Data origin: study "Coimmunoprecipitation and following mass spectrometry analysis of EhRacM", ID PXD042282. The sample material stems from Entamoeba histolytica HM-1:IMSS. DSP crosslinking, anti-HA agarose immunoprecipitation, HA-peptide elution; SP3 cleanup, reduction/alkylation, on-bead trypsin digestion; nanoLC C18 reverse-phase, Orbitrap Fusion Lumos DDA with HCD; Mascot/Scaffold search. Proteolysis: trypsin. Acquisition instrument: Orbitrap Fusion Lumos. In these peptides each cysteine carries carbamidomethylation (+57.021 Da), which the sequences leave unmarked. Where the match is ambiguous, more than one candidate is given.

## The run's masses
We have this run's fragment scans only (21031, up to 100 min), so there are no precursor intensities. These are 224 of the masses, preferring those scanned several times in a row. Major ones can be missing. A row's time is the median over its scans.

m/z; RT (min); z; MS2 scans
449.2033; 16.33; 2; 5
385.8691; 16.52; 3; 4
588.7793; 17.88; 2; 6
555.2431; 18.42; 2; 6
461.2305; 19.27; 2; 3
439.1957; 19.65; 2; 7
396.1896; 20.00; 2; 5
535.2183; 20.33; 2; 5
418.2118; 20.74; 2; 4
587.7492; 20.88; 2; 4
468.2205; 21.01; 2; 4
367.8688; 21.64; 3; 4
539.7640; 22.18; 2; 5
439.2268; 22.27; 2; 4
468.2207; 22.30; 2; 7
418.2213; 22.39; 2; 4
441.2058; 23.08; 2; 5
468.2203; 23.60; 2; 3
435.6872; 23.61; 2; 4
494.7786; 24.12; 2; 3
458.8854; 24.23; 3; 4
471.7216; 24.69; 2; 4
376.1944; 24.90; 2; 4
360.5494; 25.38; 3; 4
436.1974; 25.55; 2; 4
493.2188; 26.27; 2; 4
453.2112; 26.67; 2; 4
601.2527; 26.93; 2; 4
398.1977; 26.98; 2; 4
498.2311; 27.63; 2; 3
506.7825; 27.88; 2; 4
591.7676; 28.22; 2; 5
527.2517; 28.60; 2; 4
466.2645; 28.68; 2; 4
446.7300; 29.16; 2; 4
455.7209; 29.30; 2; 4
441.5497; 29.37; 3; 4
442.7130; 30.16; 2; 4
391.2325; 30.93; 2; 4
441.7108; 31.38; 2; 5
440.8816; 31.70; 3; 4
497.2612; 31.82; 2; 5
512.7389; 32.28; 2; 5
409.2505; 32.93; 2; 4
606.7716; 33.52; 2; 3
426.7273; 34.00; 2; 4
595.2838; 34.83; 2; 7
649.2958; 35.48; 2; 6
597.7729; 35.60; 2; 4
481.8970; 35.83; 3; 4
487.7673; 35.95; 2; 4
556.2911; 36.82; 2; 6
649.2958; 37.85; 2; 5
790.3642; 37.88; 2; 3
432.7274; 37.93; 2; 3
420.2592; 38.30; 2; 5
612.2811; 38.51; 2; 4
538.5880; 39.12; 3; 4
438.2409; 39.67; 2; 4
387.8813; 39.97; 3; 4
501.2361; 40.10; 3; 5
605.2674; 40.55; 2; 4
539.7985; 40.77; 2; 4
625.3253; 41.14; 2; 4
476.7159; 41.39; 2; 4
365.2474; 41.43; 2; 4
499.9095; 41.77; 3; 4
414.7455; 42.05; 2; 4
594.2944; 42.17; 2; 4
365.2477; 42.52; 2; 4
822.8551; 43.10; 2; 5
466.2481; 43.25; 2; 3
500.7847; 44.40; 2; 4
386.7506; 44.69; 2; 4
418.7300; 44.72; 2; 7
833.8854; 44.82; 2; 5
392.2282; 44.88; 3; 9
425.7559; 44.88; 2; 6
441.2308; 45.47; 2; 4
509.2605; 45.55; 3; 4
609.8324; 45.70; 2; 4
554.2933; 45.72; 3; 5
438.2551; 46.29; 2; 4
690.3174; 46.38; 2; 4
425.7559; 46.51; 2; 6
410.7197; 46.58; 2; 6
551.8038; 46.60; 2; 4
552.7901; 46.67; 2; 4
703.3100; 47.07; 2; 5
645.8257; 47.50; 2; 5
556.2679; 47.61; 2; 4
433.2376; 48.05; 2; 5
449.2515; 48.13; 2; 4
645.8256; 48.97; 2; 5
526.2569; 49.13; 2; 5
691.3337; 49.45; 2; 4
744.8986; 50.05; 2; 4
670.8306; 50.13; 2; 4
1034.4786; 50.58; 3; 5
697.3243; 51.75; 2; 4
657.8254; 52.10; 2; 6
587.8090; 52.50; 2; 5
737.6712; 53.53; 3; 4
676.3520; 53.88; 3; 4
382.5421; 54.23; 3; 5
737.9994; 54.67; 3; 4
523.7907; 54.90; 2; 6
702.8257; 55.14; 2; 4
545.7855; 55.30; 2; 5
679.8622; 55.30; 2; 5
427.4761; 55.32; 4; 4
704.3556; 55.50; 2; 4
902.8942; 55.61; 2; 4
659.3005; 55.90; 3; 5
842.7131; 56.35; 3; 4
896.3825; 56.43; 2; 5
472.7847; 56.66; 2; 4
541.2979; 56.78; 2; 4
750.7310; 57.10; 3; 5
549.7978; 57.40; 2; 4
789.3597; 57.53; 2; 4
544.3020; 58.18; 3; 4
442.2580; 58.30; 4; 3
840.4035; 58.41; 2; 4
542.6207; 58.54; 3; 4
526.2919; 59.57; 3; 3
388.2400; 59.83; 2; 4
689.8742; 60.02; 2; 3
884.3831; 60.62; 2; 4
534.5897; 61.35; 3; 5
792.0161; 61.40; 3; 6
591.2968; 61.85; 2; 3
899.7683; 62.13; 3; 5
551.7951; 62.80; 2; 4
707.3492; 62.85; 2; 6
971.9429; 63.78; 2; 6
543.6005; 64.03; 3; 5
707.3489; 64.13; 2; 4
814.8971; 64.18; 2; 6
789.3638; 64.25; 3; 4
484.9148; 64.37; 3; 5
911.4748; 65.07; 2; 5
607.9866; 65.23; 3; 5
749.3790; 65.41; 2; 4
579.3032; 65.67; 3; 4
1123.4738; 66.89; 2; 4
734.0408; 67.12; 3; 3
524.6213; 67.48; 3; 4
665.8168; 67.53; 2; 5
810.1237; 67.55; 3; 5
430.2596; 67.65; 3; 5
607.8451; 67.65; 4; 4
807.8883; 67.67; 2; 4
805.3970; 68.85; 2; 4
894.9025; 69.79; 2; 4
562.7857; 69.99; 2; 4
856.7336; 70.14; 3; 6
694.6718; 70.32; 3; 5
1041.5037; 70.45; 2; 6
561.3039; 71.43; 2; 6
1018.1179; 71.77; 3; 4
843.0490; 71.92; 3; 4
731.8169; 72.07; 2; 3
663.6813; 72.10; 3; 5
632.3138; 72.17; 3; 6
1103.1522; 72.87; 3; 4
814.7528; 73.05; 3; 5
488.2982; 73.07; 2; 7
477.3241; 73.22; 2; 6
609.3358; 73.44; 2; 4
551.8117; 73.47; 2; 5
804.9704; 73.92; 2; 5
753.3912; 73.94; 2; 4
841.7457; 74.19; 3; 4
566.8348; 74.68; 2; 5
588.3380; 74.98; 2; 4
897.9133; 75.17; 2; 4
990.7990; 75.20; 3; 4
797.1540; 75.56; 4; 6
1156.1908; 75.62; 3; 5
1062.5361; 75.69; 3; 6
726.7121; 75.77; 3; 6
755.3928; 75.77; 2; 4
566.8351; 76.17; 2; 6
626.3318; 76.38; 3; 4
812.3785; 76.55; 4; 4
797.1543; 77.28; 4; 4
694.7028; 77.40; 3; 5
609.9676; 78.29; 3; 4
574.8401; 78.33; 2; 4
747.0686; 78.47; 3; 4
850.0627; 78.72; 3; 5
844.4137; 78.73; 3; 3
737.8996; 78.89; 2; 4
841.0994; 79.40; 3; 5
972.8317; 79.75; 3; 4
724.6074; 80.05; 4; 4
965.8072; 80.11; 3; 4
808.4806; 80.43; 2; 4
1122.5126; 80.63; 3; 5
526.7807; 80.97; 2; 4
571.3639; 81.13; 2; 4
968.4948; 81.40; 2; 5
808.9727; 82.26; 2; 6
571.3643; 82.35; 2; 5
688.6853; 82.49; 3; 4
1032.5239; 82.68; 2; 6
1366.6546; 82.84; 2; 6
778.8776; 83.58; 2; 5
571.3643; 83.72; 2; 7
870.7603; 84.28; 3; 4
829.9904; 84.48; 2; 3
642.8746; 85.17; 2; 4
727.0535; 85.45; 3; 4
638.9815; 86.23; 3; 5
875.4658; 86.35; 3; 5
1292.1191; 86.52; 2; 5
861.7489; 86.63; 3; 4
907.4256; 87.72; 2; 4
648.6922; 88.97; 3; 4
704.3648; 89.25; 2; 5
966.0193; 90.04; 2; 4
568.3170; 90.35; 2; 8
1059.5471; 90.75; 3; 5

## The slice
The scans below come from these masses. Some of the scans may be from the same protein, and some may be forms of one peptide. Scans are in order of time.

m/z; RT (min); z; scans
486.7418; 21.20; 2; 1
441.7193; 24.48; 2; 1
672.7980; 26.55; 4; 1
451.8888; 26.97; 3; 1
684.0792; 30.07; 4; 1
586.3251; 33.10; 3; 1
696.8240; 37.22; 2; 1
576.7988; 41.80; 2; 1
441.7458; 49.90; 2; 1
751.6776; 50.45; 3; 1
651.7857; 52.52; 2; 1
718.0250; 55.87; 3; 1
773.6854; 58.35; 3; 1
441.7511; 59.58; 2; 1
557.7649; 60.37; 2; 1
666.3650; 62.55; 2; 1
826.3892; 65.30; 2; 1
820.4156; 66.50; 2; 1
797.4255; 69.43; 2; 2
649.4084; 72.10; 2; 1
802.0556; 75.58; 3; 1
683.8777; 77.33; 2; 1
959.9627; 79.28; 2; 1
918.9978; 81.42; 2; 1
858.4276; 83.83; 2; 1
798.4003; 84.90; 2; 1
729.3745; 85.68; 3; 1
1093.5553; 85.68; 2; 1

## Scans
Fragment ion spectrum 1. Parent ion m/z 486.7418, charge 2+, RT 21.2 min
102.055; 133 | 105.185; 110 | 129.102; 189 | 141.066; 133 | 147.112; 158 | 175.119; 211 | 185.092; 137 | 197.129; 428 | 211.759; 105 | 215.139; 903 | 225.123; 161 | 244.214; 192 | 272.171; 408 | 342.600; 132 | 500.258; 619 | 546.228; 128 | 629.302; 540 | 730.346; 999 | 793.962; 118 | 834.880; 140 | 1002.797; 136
ID: ELTENNPR
Conf.: 99%
Matched peaks:
- y1, 175.119
- y2, 272.171
- y4, 500.258
- y5, 629.302
- y6, 730.346
- b2-H2O, 225.123
- a1, 102.055
- a2, 215.139

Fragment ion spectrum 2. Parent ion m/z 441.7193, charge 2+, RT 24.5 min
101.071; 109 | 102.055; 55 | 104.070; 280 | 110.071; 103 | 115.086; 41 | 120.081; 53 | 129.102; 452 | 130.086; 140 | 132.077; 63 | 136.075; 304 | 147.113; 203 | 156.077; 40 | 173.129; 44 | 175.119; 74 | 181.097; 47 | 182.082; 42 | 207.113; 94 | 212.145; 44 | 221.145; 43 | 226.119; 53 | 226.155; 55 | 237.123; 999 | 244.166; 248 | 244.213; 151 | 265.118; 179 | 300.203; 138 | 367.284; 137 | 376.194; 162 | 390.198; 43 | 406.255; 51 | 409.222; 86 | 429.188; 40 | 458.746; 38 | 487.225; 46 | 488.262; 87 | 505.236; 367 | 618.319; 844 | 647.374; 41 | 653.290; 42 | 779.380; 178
ID: TYIESNR
Conf.: 99%
Matched peaks:
- y1, 175.119
- y3, 376.194
- y4, 505.236
- y5, 618.319
- b2, 265.118
- y4-H2O, 487.225
- a2, 237.123
- imm. E, 102.055
- imm. Y, 136.075

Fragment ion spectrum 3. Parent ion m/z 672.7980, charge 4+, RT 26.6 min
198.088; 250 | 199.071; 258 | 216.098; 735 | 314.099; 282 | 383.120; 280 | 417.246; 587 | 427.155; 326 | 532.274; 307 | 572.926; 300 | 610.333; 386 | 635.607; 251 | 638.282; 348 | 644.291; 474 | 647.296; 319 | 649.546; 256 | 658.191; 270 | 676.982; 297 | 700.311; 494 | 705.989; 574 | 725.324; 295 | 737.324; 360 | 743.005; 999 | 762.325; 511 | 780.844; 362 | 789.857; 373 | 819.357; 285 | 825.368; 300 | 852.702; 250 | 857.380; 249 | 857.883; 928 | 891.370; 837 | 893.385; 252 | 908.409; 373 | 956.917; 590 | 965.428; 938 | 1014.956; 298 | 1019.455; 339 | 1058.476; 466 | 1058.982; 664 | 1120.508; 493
ID: TNDNQSVNTHQNNTTKEDDDIER
Conf.: 99%
Matched peaks:
- y3, 417.246
- y4, 532.274
- y5, 647.296
- y6, 762.325
- y7, 891.370
- y8, 1019.455
- y9, 1120.508
- y12^2, 725.324
- y14^2, 857.883
- y15^2, 908.409
- y16^2, 965.428
- y17^2, 1014.956
- y17^3, 676.982
- y18^2, 1058.476
- y18^3, 705.989
- b2, 216.098
- y13-NH3^2, 780.844
- y16-NH3^2, 956.917
- b2-H2O, 198.088
- b2-NH3, 199.071
- b3-NH3, 314.099
- b4-H2O, 427.155
- y18^2 M+1, 1058.982

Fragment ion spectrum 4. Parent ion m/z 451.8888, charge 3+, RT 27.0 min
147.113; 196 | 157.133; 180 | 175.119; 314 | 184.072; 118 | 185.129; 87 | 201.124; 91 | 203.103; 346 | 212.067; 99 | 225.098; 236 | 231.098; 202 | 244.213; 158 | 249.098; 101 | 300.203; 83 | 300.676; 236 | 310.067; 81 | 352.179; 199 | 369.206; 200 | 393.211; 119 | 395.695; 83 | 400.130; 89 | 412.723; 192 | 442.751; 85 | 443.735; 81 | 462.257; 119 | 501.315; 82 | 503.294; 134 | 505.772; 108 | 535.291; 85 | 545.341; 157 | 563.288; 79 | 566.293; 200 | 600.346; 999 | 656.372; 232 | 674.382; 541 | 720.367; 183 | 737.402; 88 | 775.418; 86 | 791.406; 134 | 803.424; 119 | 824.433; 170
ID: NNDSVSHPSIQR
Conf.: 99%
Matched peaks:
- y1, 175.119
- y4, 503.294
- y5, 600.346
- y5^2, 300.676
- y6, 737.402
- y6^2, 369.206
- y7, 824.433
- y7^2, 412.723
- y8^2, 462.257
- y9^2, 505.772
- y10^2, 563.288
- b2-NH3, 212.067
- int SI, 201.124
- int SH, 225.098

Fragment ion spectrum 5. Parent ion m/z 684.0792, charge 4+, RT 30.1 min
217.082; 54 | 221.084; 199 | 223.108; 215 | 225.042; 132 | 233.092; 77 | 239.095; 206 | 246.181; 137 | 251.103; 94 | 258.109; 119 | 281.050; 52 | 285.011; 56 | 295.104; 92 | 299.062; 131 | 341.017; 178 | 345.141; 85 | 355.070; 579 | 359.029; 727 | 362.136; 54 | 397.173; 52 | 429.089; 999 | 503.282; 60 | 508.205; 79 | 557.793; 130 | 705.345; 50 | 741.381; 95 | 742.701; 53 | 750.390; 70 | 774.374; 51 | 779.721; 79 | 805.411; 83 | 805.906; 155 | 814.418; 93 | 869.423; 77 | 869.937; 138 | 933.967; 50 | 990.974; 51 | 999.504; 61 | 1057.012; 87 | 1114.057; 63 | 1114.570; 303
ID: YSEQLDNQQQEQKPEEQKQEVK
Conf.: 90%
Matched peaks:
- y2, 246.181
- y4, 503.282
- y9, 1114.570
- y9^2, 557.793
- y12^2, 750.390
- y13^2, 814.418
- y16^2, 999.504
- y17^2, 1057.012
- y18^3, 742.701
- b2, 251.103
- b4, 508.205
- y12-H2O^2, 741.381
- y13-H2O^2, 805.411
- y13-NH3^2, 805.906
- y14-NH3^2, 869.937
- y15-NH3^2, 933.967
- b2-H2O, 233.092
- b3-H2O, 362.136
- a2, 223.108
- int SEQ, 345.141

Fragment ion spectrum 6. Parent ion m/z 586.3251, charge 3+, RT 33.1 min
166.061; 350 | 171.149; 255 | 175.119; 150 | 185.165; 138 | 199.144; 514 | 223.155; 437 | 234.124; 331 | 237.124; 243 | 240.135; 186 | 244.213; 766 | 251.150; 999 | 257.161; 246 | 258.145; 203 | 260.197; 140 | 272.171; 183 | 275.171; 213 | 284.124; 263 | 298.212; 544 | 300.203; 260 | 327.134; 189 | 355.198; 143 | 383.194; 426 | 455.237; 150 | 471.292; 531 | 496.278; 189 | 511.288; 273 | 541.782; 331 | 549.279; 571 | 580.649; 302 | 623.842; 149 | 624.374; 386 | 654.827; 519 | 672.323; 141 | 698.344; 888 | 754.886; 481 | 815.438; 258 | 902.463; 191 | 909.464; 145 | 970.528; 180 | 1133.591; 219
ID: KPADVIYDQQKPVQK
Conf.: 99%
Matched peaks:
- y2, 275.171
- y4, 471.292
- y8, 970.528
- y9, 1133.591
- y10^2, 623.842
- b5, 511.288
- b6, 624.374
- b8, 902.463
- y2-H2O, 257.161
- y2-NH3, 258.145
- prec-NH3^3, 580.649
- int PAD, 284.124
- int PADV, 383.194
- int PADVI, 496.278

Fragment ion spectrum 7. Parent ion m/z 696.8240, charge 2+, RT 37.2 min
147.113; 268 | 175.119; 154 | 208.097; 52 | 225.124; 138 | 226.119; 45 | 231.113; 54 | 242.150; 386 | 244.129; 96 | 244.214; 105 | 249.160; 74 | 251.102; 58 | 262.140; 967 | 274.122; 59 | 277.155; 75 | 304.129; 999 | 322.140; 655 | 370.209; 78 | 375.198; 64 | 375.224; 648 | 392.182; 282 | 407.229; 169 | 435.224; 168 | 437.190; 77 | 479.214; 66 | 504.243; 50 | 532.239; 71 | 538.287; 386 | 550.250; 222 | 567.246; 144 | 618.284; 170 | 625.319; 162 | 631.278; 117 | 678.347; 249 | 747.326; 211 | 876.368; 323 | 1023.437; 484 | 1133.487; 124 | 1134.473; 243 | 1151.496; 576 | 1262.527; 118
ID: LQQFEENEAER
Conf.: 99%
Matched peaks:
- y1, 175.119
- y3, 375.198
- y4, 504.243
- y5, 618.284
- y6, 747.326
- y7, 876.368
- y8, 1023.437
- y9, 1151.496
- b2, 242.150
- b3, 370.209
- y9-H2O, 1133.487
- y9-NH3, 1134.473
- y9-H2O^2, 567.246
- y10-NH3, 1262.527
- y10-H2O^2, 631.278
- b2-NH3, 225.124

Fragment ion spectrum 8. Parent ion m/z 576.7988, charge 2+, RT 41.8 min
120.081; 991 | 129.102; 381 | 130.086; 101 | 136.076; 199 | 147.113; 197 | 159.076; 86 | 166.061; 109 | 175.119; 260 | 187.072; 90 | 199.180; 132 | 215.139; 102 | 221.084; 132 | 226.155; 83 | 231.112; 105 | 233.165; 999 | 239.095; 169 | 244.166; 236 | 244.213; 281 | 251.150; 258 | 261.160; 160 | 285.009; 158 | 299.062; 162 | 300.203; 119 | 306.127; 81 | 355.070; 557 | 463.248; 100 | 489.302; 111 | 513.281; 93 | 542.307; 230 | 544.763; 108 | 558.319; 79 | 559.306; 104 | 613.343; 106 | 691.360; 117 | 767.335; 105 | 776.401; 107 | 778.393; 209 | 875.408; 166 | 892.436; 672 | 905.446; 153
ID: FINSSDLQTK
Conf.: 99%
Matched peaks:
- y1, 147.113
- y4, 489.302
- y6, 691.360
- y7, 778.393
- y8, 892.436
- b2, 261.160
- y1-H2O, 129.102
- y1-NH3, 130.086
- y8-NH3, 875.408
- a2, 233.165
- imm. F, 120.081
Likely co-fragmented peptide: FTEYAPGVNR, 2+, precursor 577.29. Ions: y1 175.119, y5 542.307, y6 613.343, y7 776.401, y8 905.446

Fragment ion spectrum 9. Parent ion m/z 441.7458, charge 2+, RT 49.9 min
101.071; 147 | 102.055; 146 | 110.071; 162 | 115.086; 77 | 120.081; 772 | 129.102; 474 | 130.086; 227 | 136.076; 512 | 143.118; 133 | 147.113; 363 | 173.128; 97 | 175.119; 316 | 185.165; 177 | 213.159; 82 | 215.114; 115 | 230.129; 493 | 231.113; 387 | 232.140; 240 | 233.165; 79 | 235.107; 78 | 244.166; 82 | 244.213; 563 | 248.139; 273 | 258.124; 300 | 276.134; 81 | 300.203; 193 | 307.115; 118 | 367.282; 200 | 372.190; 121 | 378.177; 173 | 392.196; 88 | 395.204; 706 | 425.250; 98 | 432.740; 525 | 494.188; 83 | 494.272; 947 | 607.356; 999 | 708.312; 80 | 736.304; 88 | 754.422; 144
ID: QFIVYGR
Conf.: 99%
Matched peaks:
- y1, 175.119
- y2, 232.140
- y3, 395.204
- y4, 494.272
- y5, 607.356
- y6, 754.422
- b2, 276.134
- y2-NH3, 215.114
- y3-NH3, 378.177
- b2-H2O, 258.124
- b3-NH3, 372.190
- a1, 101.071
- a2, 248.139
- prec-H2O^2, 432.740
- int IV-CO, 185.165
- int IV, 213.159
- imm. F, 120.081
- imm. Y, 136.076

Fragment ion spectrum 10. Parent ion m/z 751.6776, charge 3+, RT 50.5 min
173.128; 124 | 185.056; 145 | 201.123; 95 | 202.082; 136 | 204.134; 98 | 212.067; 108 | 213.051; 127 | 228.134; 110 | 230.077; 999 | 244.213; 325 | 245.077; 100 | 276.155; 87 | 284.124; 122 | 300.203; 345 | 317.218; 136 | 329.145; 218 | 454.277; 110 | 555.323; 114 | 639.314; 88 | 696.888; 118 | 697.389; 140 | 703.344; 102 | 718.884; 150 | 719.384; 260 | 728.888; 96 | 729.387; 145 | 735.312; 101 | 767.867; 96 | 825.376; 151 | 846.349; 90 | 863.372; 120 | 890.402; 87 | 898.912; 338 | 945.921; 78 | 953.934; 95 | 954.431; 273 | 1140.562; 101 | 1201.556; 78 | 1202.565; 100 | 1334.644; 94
ID: DNVQFDEAGHDNNELTHLGK
Conf.: 99%
Matched peaks:
- y2, 204.134
- y3, 317.218
- y4, 454.277
- y5, 555.323
- y10, 1140.562
- y11^2, 639.314
- y12, 1334.644
- y13^2, 703.344
- y14^2, 767.867
- y15^2, 825.376
- y16^2, 898.912
- b2, 230.077
- b3, 329.145
- y16-NH3^2, 890.402
- y17-H2O^2, 953.934
- y17-NH3^2, 954.431
- b2-H2O, 212.067
- b2-NH3, 213.051
- a2, 202.082
- int VQ, 228.134
- int DE, 245.077

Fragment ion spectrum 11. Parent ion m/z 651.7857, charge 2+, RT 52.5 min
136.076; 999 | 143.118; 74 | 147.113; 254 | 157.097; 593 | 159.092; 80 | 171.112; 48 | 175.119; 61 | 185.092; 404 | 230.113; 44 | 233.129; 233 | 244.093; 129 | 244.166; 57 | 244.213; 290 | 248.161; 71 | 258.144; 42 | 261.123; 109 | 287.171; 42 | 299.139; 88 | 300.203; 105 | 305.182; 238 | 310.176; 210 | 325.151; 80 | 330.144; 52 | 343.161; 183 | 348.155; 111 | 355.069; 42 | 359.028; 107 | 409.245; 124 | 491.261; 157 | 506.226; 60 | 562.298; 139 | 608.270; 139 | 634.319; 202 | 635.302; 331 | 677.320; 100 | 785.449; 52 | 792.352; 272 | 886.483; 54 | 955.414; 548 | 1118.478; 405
ID: SPYYDDAWGTK
Conf.: 99%
Matched peaks:
- y1, 147.113
- y2, 248.161
- y3, 305.182
- y4, 491.261
- y5, 562.298
- y6, 677.320
- y7, 792.352
- y8, 955.414
- y9, 1118.478
- y10^2, 608.270
- b2, 185.092
- b3, 348.155
- y3-H2O, 287.171
- b3-H2O, 330.144
- a2, 157.097
- int PY-CO, 233.129
- int PY, 261.123
- imm. Y, 136.076
- imm. W, 159.092

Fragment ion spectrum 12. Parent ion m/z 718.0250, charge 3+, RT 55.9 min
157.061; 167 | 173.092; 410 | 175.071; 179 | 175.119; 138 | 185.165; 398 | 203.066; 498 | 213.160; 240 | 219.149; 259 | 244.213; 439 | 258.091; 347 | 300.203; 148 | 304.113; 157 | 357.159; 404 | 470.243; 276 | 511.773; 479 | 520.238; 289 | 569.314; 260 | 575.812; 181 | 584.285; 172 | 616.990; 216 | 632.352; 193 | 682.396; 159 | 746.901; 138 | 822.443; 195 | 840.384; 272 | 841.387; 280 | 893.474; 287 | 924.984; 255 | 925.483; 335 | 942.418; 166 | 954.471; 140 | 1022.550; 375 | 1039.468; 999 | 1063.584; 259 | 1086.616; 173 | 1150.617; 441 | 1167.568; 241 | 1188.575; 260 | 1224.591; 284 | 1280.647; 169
ID: SDTPCVLVIKPSYDTNTNK
Conf.: 90%
Matched peaks:
- y8, 942.418
- y9, 1039.468
- y9^2, 520.238
- y10, 1167.568
- y10^2, 584.285
- y11, 1280.647
- y13^2, 746.901
- y16^2, 924.984
- y16^3, 616.990
- b2, 203.066
- b3, 304.113
- y3-NH3^2, 173.092
- a2, 175.071
- int PCV, 357.159
- int PCVL, 470.243
- int PCVLV, 569.314
- int PCVLVI, 682.396
- y16^2 M+1, 925.483

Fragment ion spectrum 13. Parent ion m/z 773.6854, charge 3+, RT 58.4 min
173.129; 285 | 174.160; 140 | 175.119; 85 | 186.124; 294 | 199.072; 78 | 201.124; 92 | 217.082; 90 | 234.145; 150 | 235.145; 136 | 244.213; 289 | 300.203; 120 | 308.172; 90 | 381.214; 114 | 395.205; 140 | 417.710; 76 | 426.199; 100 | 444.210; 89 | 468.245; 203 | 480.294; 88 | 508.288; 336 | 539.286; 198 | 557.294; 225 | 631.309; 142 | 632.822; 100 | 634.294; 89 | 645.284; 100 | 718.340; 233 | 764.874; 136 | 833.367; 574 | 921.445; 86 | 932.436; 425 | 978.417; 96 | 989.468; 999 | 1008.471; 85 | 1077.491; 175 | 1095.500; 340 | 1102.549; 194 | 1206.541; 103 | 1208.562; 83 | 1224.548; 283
ID: SIGHLPNDSSSEYVDSYSFSK
Conf.: 99%
Matched peaks:
- y2, 234.145
- y3, 381.214
- y4, 468.245
- y5, 631.309
- y6, 718.340
- y7, 833.367
- y8, 932.436
- b2, 201.124
- b4, 395.205
- b5, 508.288
- b8^2, 417.710
- b9, 921.445
- b10, 1008.471
- b11, 1095.500
- b12, 1224.548
- b11-H2O, 1077.491
- b12-H2O, 1206.541
- a2, 173.129
- a5, 480.294
- int SE-H2O, 199.072
- int SE, 217.082
- int IGH, 308.172

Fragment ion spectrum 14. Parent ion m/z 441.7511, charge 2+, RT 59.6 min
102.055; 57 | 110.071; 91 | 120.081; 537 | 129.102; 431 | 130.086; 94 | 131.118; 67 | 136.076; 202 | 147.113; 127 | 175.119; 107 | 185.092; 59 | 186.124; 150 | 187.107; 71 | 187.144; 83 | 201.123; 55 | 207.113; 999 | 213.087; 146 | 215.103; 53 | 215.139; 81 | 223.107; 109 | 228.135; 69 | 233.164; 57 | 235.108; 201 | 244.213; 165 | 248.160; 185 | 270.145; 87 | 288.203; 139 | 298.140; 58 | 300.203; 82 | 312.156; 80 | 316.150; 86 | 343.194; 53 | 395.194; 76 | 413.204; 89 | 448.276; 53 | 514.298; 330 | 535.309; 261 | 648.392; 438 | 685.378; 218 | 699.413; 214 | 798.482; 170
ID: SFLSSITK
Conf.: 99%
Matched peaks:
- y1, 147.113
- y2, 248.160
- y4, 448.276
- y5, 535.309
- y6, 648.392
- b2, 235.108
- y1-H2O, 129.102
- y1-NH3, 130.086
- a2, 207.113
- int IT-CO, 187.144
- int LS, 201.123
- int IT, 215.139
- imm. F, 120.081

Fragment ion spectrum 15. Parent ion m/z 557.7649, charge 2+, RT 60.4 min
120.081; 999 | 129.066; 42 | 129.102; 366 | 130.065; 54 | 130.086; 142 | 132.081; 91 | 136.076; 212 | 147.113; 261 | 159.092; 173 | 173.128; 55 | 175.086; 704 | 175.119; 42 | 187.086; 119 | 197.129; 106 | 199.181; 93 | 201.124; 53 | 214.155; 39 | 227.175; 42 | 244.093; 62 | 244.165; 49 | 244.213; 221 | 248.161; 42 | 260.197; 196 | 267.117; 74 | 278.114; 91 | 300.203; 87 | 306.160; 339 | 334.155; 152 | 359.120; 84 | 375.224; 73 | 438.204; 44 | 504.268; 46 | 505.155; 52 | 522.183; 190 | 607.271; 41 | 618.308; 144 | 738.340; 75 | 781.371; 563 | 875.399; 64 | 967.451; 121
ID: FWYNEDIK
Conf.: 99%
Matched peaks:
- y1, 147.113
- y2, 260.197
- y3, 375.224
- y4, 504.268
- y5, 618.308
- y6, 781.371
- y7, 967.451
- b2, 334.155
- y1-H2O, 129.102
- y1-NH3, 130.086
- a2, 306.160
- int NE, 244.093
- int YN, 278.114
- int NED, 359.120
- int YNED, 522.183
- imm. F, 120.081
- imm. Y, 136.076
- imm. W, 159.092

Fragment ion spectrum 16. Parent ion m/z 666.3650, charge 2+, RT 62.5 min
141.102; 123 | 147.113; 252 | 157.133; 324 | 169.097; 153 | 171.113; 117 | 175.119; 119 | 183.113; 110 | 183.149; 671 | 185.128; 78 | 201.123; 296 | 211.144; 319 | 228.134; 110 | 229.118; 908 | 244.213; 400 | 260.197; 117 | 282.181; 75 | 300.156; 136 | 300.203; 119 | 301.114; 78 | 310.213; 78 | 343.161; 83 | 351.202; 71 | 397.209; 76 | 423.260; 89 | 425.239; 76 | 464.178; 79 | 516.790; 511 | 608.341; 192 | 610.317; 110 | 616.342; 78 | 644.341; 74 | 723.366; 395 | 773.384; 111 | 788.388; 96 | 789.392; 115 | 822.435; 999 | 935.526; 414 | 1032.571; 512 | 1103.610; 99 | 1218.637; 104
ID: LDAPIVDNAYIK
Conf.: 99%
Matched peaks:
- y1, 147.113
- y2, 260.197
- y3, 423.260
- y5, 608.341
- y6, 723.366
- y7, 822.435
- y8, 935.526
- y9, 1032.571
- y9^2, 516.790
- y10, 1103.610
- y11, 1218.637
- b2, 229.118
- b3, 300.156
- b4, 397.209
- a2, 201.123
- int AP-CO, 141.102
- int AP, 169.097
- int PI-CO, 183.149
- int PI, 211.144
- int API, 282.181
- int DNA, 301.114
- int PIV, 310.213
- int PIVD, 425.239
- int DNAY, 464.178
- int PIVDNA, 610.317

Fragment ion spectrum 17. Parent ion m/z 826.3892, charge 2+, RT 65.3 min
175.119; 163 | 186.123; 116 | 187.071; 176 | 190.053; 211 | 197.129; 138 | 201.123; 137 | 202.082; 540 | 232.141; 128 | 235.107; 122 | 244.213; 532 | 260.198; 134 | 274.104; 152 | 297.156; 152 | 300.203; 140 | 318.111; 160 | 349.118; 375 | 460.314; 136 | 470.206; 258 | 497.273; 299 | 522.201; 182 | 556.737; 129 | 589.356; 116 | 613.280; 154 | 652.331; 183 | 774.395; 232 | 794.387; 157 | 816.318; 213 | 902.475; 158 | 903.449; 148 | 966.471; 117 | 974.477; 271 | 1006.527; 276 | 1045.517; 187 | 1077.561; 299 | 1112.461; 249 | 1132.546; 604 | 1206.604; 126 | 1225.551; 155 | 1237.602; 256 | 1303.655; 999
ID: SNM[Oxidation]PEASCAVESLLK
Conf.: 99%
Matched peaks:
- y2, 260.198
- y4, 460.314
- y5, 589.356
- y9, 1006.527
- y10, 1077.561
- y11, 1206.604
- y12, 1303.655
- y12^2, 652.331
- b2, 202.082
- b3, 349.118
- prec-CH4SO^2, 794.387

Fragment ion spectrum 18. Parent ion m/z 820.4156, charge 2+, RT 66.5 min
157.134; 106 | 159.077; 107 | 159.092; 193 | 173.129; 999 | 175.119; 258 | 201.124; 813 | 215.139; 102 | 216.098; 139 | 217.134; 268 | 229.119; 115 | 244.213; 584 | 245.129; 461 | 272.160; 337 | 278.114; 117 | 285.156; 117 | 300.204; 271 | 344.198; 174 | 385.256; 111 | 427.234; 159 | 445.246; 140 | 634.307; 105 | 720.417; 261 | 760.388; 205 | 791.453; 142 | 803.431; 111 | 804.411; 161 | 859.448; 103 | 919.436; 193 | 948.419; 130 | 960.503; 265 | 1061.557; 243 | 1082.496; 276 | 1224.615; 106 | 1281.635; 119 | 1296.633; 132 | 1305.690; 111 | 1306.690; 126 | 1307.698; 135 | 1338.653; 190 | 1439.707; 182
ID: SLTGGYTTVYSSYLK
Conf.: 99%
Matched peaks:
- y6, 760.388
- y7, 859.448
- y8, 960.503
- y9, 1061.557
- y10, 1224.615
- y11, 1281.635
- y12, 1338.653
- y13, 1439.707
- b2, 201.124
- a2, 173.129
- int TGG, 216.098
- int GGY, 278.114
Likely co-fragmented peptide: SLAAYTEATEISNAELAPTHPIR, 3+, precursor 819.09. Ions: y1 175.119, b3 272.160, y3 385.256, y6 720.417, y7 791.453, y12 1305.690

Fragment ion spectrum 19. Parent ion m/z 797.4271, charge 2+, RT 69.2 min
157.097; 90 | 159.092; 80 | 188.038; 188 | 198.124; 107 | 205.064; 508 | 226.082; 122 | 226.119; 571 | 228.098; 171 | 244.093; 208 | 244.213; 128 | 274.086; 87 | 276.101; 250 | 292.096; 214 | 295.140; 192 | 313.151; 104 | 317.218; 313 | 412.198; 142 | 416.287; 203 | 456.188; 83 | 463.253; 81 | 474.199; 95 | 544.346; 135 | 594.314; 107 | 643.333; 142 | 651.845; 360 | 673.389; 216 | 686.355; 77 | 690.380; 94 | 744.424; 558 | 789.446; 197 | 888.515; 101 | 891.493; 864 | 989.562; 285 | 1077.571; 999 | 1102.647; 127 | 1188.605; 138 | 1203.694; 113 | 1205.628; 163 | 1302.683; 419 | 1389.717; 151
ID: ENFTLTVVNLNTTK
Conf.: 99%
Matched peaks:
- y4, 463.253
- y6, 690.380
- y7, 789.446
- y8, 888.515
- y9, 989.562
- y10, 1102.647
- y11, 1203.694
- b2, 244.093
- b2-H2O, 226.082
- b4-H2O, 474.199

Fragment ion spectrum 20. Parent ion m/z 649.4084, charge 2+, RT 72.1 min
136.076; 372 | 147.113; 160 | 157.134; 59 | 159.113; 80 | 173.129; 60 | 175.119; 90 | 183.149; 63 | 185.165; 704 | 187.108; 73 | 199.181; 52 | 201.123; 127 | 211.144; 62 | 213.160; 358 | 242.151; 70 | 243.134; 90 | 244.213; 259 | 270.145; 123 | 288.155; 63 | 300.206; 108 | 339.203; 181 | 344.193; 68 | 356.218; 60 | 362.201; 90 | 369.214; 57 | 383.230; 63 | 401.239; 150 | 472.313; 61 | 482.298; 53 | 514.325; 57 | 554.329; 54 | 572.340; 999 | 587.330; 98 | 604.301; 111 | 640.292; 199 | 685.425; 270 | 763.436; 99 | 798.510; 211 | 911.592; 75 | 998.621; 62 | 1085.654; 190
ID: VLSSLLIPIQSK
Conf.: 99%
Matched peaks:
- y1, 147.113
- y3, 362.201
- y5, 572.340
- y6, 685.425
- y7, 798.510
- y8, 911.592
- y9, 998.621
- y10, 1085.654
- b2, 213.160
- y3-H2O, 344.193
- y5-H2O, 554.329
- b4-H2O, 369.214
- b5-H2O, 482.298
- a2, 185.165
- int LS-CO, 173.129
- int IP-CO, 183.149
- int LS, 201.123
- int IP, 211.144
- int IQ, 242.151
- int LSS-H2O, 270.145
- int LSS, 288.155
- int PIQ, 339.203
- int LSSL, 401.239

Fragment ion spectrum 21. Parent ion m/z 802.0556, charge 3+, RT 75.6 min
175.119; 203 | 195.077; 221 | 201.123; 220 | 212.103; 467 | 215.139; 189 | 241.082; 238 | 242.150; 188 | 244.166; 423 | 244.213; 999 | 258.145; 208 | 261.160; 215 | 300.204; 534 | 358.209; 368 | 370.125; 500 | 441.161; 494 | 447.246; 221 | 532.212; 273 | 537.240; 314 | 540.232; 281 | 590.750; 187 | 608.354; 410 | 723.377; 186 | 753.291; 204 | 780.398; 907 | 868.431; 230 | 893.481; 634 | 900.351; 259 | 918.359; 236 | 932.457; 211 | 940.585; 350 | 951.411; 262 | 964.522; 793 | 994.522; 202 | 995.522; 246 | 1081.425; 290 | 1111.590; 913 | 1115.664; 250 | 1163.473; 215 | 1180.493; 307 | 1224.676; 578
ID: NPTTNECTYVLFAIGDHINPK
Conf.: 95%
Matched peaks:
- y2, 244.166
- y3, 358.209
- y5, 608.354
- y6, 723.377
- y7, 780.398
- y8, 893.481
- y8^2, 447.246
- y9, 964.522
- y10, 1111.590
- y11, 1224.676
- b2, 212.103
- b8, 918.359
- b9, 1081.425
- b10, 1180.493
- b2-NH3, 195.077
- b8-H2O, 900.351
- b10-NH3, 1163.473
- int AIG, 242.150
- int LF, 261.160

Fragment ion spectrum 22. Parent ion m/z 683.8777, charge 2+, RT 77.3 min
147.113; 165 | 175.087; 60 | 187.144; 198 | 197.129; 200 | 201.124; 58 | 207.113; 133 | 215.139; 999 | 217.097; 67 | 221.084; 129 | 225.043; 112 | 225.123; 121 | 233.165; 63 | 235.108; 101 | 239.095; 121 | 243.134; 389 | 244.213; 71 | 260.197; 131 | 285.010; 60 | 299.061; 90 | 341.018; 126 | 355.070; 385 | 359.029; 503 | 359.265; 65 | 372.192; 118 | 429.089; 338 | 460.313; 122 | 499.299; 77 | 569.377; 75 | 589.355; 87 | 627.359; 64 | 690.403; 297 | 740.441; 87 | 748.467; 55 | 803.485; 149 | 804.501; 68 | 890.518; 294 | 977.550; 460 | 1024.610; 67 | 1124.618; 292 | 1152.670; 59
ID: ELFSSLTETVLK
Conf.: 99%
Matched peaks:
- y1, 147.113
- y2, 260.197
- y3, 359.265
- y4, 460.313
- y5, 589.355
- y6, 690.403
- y7, 803.485
- y8, 890.518
- y9, 977.550
- y10, 1124.618
- b2, 243.134
- b2-H2O, 225.123
- b3-H2O, 372.192
- a2, 215.139
- int SL, 201.124
- int FS-CO, 207.113
- int FS-H2O, 217.097
- int FS, 235.108

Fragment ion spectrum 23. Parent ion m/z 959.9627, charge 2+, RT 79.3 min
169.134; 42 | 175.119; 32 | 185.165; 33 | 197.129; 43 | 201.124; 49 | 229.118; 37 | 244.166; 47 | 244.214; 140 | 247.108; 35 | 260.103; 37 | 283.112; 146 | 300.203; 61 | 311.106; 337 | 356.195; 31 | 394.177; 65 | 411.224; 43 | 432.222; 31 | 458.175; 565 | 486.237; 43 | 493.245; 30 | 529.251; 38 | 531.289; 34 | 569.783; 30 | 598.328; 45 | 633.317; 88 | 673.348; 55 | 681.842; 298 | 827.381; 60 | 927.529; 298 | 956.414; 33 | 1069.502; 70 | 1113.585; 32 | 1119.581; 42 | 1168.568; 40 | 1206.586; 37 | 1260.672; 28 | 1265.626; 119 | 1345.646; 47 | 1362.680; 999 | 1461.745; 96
ID: M[Oxidation]YFVPPVLENNYGFGR
Conf.: 99%
Matched peaks:
- y1, 175.119
- y7, 827.381
- y8, 956.414
- y9, 1069.502
- y10, 1168.568
- y11, 1265.626
- y11^2, 633.317
- y12, 1362.680
- y12^2, 681.842
- y13, 1461.745
- b2, 311.106
- b3, 458.175
- b10, 1206.586
- y12-NH3, 1345.646
- b2-CH4SO, 247.108
- b3-CH4SO, 394.177
- b4-CH4SO, 493.245
- a2, 283.112
- int VP-CO, 169.134
- int VP, 197.129

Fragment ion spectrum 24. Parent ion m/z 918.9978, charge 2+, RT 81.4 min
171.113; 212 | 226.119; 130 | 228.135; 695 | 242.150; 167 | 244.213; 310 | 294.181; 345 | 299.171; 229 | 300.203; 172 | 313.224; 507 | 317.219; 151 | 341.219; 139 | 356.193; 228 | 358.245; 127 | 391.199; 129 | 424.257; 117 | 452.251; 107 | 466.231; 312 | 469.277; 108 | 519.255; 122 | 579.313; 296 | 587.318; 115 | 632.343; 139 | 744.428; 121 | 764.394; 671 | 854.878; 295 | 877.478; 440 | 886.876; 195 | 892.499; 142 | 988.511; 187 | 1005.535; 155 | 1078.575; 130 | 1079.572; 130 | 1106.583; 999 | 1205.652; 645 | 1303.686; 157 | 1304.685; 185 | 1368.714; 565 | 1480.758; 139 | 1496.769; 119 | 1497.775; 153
ID: LGGLQYVTQLGQLGDFK
Conf.: 99%
Matched peaks:
- y2, 294.181
- y4, 466.231
- y5, 579.313
- y7, 764.394
- y8, 877.478
- y9, 1005.535
- y10, 1106.583
- y11, 1205.652
- y12, 1368.714
- y13, 1496.769
- b2, 171.113
- b3, 228.135
- b4, 341.219
- b5, 469.277
- b6, 632.343
- y3-H2O, 391.199
- y9-NH3, 988.511
- b5-NH3, 452.251
- a4, 313.224
- int LQ, 242.150
- int GLQ, 299.171
- int GGLQ, 356.193
- y13 M+1, 1497.775

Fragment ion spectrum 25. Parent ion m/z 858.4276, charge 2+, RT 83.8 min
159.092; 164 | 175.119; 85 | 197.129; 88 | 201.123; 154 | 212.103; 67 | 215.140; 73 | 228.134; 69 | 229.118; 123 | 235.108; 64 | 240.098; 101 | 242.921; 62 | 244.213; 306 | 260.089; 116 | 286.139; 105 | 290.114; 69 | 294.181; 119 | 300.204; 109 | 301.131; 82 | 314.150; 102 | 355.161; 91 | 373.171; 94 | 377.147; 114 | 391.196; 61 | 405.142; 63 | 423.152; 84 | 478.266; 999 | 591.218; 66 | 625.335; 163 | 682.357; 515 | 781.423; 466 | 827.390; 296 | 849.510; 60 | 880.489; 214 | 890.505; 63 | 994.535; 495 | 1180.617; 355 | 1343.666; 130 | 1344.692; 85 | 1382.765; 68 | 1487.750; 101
ID: IDGSYWNVVGFPSFK
Conf.: 99%
Matched peaks:
- y2, 294.181
- y4, 478.266
- y5, 625.335
- y6, 682.357
- y7, 781.423
- y8, 880.489
- y9, 994.535
- y10, 1180.617
- y11, 1343.666
- b2, 229.118
- b3, 286.139
- b4, 373.171
- b4-H2O, 355.161
- a2, 201.123
- int SF, 235.108
- int DGS, 260.089
- int WN, 301.131
- int DGSY, 423.152
- imm. W, 159.092

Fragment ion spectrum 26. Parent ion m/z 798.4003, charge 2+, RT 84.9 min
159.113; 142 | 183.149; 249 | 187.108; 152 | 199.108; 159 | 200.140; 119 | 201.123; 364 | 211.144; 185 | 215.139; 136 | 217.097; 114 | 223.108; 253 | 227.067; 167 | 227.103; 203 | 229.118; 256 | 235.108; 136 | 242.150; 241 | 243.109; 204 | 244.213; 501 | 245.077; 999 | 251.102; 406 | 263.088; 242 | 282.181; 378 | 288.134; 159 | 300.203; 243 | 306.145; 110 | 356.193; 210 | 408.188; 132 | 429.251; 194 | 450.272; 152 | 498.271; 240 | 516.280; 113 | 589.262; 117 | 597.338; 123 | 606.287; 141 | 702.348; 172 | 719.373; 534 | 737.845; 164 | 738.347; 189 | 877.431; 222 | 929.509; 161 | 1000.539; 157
ID: SYIQNIPLAFSVED
Conf.: 90%
Matched peaks:
- y2, 263.088
- y8, 877.431
- b2, 251.102
- b5, 606.287
- b6, 719.373
- b8, 929.509
- b9, 1000.539
- y2-H2O, 245.077
- b5-NH3, 589.262
- b6-NH3, 702.348
- a2, 223.108
- int PLA, 282.181
- int AFS-H2O, 288.134
- int AFS, 306.145
- int IQN, 356.193
- int PLAF, 429.251
- int PLAFS, 516.280

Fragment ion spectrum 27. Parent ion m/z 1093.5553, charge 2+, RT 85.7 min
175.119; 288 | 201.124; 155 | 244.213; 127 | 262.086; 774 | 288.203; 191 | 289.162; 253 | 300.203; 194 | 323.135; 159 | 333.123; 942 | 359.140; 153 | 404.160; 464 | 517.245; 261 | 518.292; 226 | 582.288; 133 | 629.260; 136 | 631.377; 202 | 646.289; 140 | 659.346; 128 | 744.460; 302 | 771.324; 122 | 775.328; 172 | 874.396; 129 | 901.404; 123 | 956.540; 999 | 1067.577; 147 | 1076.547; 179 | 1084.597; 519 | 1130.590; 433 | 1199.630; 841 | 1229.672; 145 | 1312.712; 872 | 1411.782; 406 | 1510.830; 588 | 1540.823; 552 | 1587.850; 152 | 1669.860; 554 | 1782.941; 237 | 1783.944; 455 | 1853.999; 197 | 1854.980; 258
ID: M[Oxidation]NAALEEVLDQPDLLTELR
Conf.: 99%
Matched peaks:
- y1, 175.119
- y2, 288.203
- y4, 518.292
- y5, 631.377
- y6, 744.460
- y8, 956.540
- y9, 1084.597
- y10, 1199.630
- y11, 1312.712
- y12, 1411.782
- y13, 1540.823
- y14, 1669.860
- y15, 1782.941
- y16, 1853.999
- b2, 262.086
- b3, 333.123
- b4, 404.160
- b5, 517.245
- b6, 646.289
- b7, 775.328
- b8, 874.396
- y9-NH3, 1067.577
- b6-CH4SO, 582.288
- b6-NH3, 629.260
- y15 M+1, 1783.944

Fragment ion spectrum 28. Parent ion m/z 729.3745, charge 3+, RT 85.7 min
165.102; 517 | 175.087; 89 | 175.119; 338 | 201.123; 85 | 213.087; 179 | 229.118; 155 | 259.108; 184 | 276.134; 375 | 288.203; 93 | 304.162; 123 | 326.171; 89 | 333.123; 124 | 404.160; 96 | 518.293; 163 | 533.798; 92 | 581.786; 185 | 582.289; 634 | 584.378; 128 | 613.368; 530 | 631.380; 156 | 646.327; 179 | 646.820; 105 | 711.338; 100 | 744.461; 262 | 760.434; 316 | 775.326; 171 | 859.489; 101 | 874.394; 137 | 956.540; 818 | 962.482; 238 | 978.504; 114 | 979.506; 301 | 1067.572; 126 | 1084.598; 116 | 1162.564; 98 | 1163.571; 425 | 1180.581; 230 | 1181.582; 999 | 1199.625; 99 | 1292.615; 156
The same neutral mass as scan 27, in a different charge state and at about the same time. The peaks in common include that scan's y1, y2, y4, y5, y6, y8, y9 and y10.
ID: M[Oxidation]NAALEEVLDQPDLLTELR
Conf.: 99%
Matched peaks:
- y1, 175.119
- y2, 288.203
- y4, 518.293
- y5, 631.380
- y6, 744.461
- y7, 859.489
- y8, 956.540
- y9, 1084.598
- y10, 1199.625
- b3, 333.123
- b4, 404.160
- b7, 775.326
- b8, 874.394
- y5-H2O, 613.368
- y9-NH3, 1067.572
- y9-H2O^2, 533.798
- b6-CH4SO, 582.289
- int PDL, 326.171

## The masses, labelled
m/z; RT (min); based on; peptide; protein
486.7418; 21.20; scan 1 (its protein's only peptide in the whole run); ELTENNPR; Sec24 protein, putative (C4M0D2) (rests on one peptide)
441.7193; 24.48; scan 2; TYIESNR; HEAT repeat domain containing protein (C4MA08)
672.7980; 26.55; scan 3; TNDNQSVNTHQNNTTKEDDDIER; HEAT repeat domain containing protein (C4MA08)
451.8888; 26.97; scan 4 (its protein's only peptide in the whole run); NNDSVSHPSIQR; Hemolysin-3, putative (C4M9P1) (rests on one peptide)
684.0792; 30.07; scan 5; YSEQLDNQQQEQKPEEQKQEVK; HEAT repeat domain containing protein (C4MA08)
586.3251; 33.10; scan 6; KPADVIYDQQKPVQK; HEAT repeat domain containing protein (C4MA08)
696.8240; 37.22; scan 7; LQQFEENEAER; Uncharacterized protein (B1N399)
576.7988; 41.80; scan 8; FINSSDLQTK; HEAT repeat domain containing protein (C4MA08)
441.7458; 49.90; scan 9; QFIVYGR; Uncharacterized protein (B1N399)
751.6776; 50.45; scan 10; DNVQFDEAGHDNNELTHLGK; Uncharacterized protein (B1N399)
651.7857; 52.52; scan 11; SPYYDDAWGTK; Uncharacterized protein (B1N399)
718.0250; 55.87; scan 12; SDTPCVLVIKPSYDTNTNK; Uncharacterized protein (B1N399)
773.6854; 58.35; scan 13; SIGHLPNDSSSEYVDSYSFSK; HEAT repeat domain containing protein (C4MA08)
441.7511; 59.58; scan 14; SFLSSITK; HEAT repeat domain containing protein (C4MA08)
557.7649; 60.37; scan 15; FWYNEDIK; Uncharacterized protein (B1N399)
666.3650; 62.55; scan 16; LDAPIVDNAYIK; Uncharacterized protein (B1N399)
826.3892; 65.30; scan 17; SNM[Oxidation]PEASCAVESLLK; HEAT repeat domain containing protein (C4MA08)
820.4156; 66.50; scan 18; SLTGGYTTVYSSYLK; Uncharacterized protein (B1N399)
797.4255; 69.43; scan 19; ENFTLTVVNLNTTK; Uncharacterized protein (B1N399)
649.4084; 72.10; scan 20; VLSSLLIPIQSK; Serine/threonine-protein phosphatase 4 regulatory subunit 3-like central domain-containing protein (C4M775)
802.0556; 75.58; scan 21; NPTTNECTYVLFAIGDHINPK; Uncharacterized protein (B1N399)
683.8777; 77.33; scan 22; ELFSSLTETVLK; HEAT repeat domain containing protein (C4MA08)
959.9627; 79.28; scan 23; M[Oxidation]YFVPPVLENNYGFGR; Uncharacterized protein (B1N399)
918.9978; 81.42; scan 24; LGGLQYVTQLGQLGDFK; HEAT repeat domain containing protein (C4MA08)
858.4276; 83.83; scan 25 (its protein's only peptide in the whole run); IDGSYWNVVGFPSFK; Septum formation protein maf, putative (C4M3R2) (rests on one peptide)
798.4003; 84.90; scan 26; SYIQNIPLAFSVED; Uncharacterized protein (B1N399)
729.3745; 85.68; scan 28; M[Oxidation]NAALEEVLDQPDLLTELR; Serine/threonine-protein phosphatase 4 regulatory subunit 3-like central domain-containing protein (C4M775)
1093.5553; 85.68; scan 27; M[Oxidation]NAALEEVLDQPDLLTELR; Serine/threonine-protein phosphatase 4 regulatory subunit 3-like central domain-containing protein (C4M775)

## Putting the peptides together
- Scans 2, 3, 5, 6, 8, 13, 14, 17, 22 and 24: 10 peptides of HEAT repeat domain containing protein (EHI_146520, C4MA08). These scans cover residues 150-194, 252-259, 281-295, 316-325, 484-517, 526-540 and 583-605 of its 715 residues.
- Scans 7, 9, 10, 11, 12, 15, 16, 18, 19, 21, 23 and 26: 12 peptides of Uncharacterized protein (EHI_015420, B1N399). These scans cover residues 73-94, 154-185, 194-214, 235-245, 269-276, 294-312, 389-404, 619-629 and 730-757 of its 757 residues.
- Scans 20, 27 and 28: 2 peptides of Serine/threonine-protein phosphatase 4 regulatory subunit 3-like central domain-containing protein (EHI_199640, C4M775). These scans cover residues 22-40 and 121-132 of its 494 residues.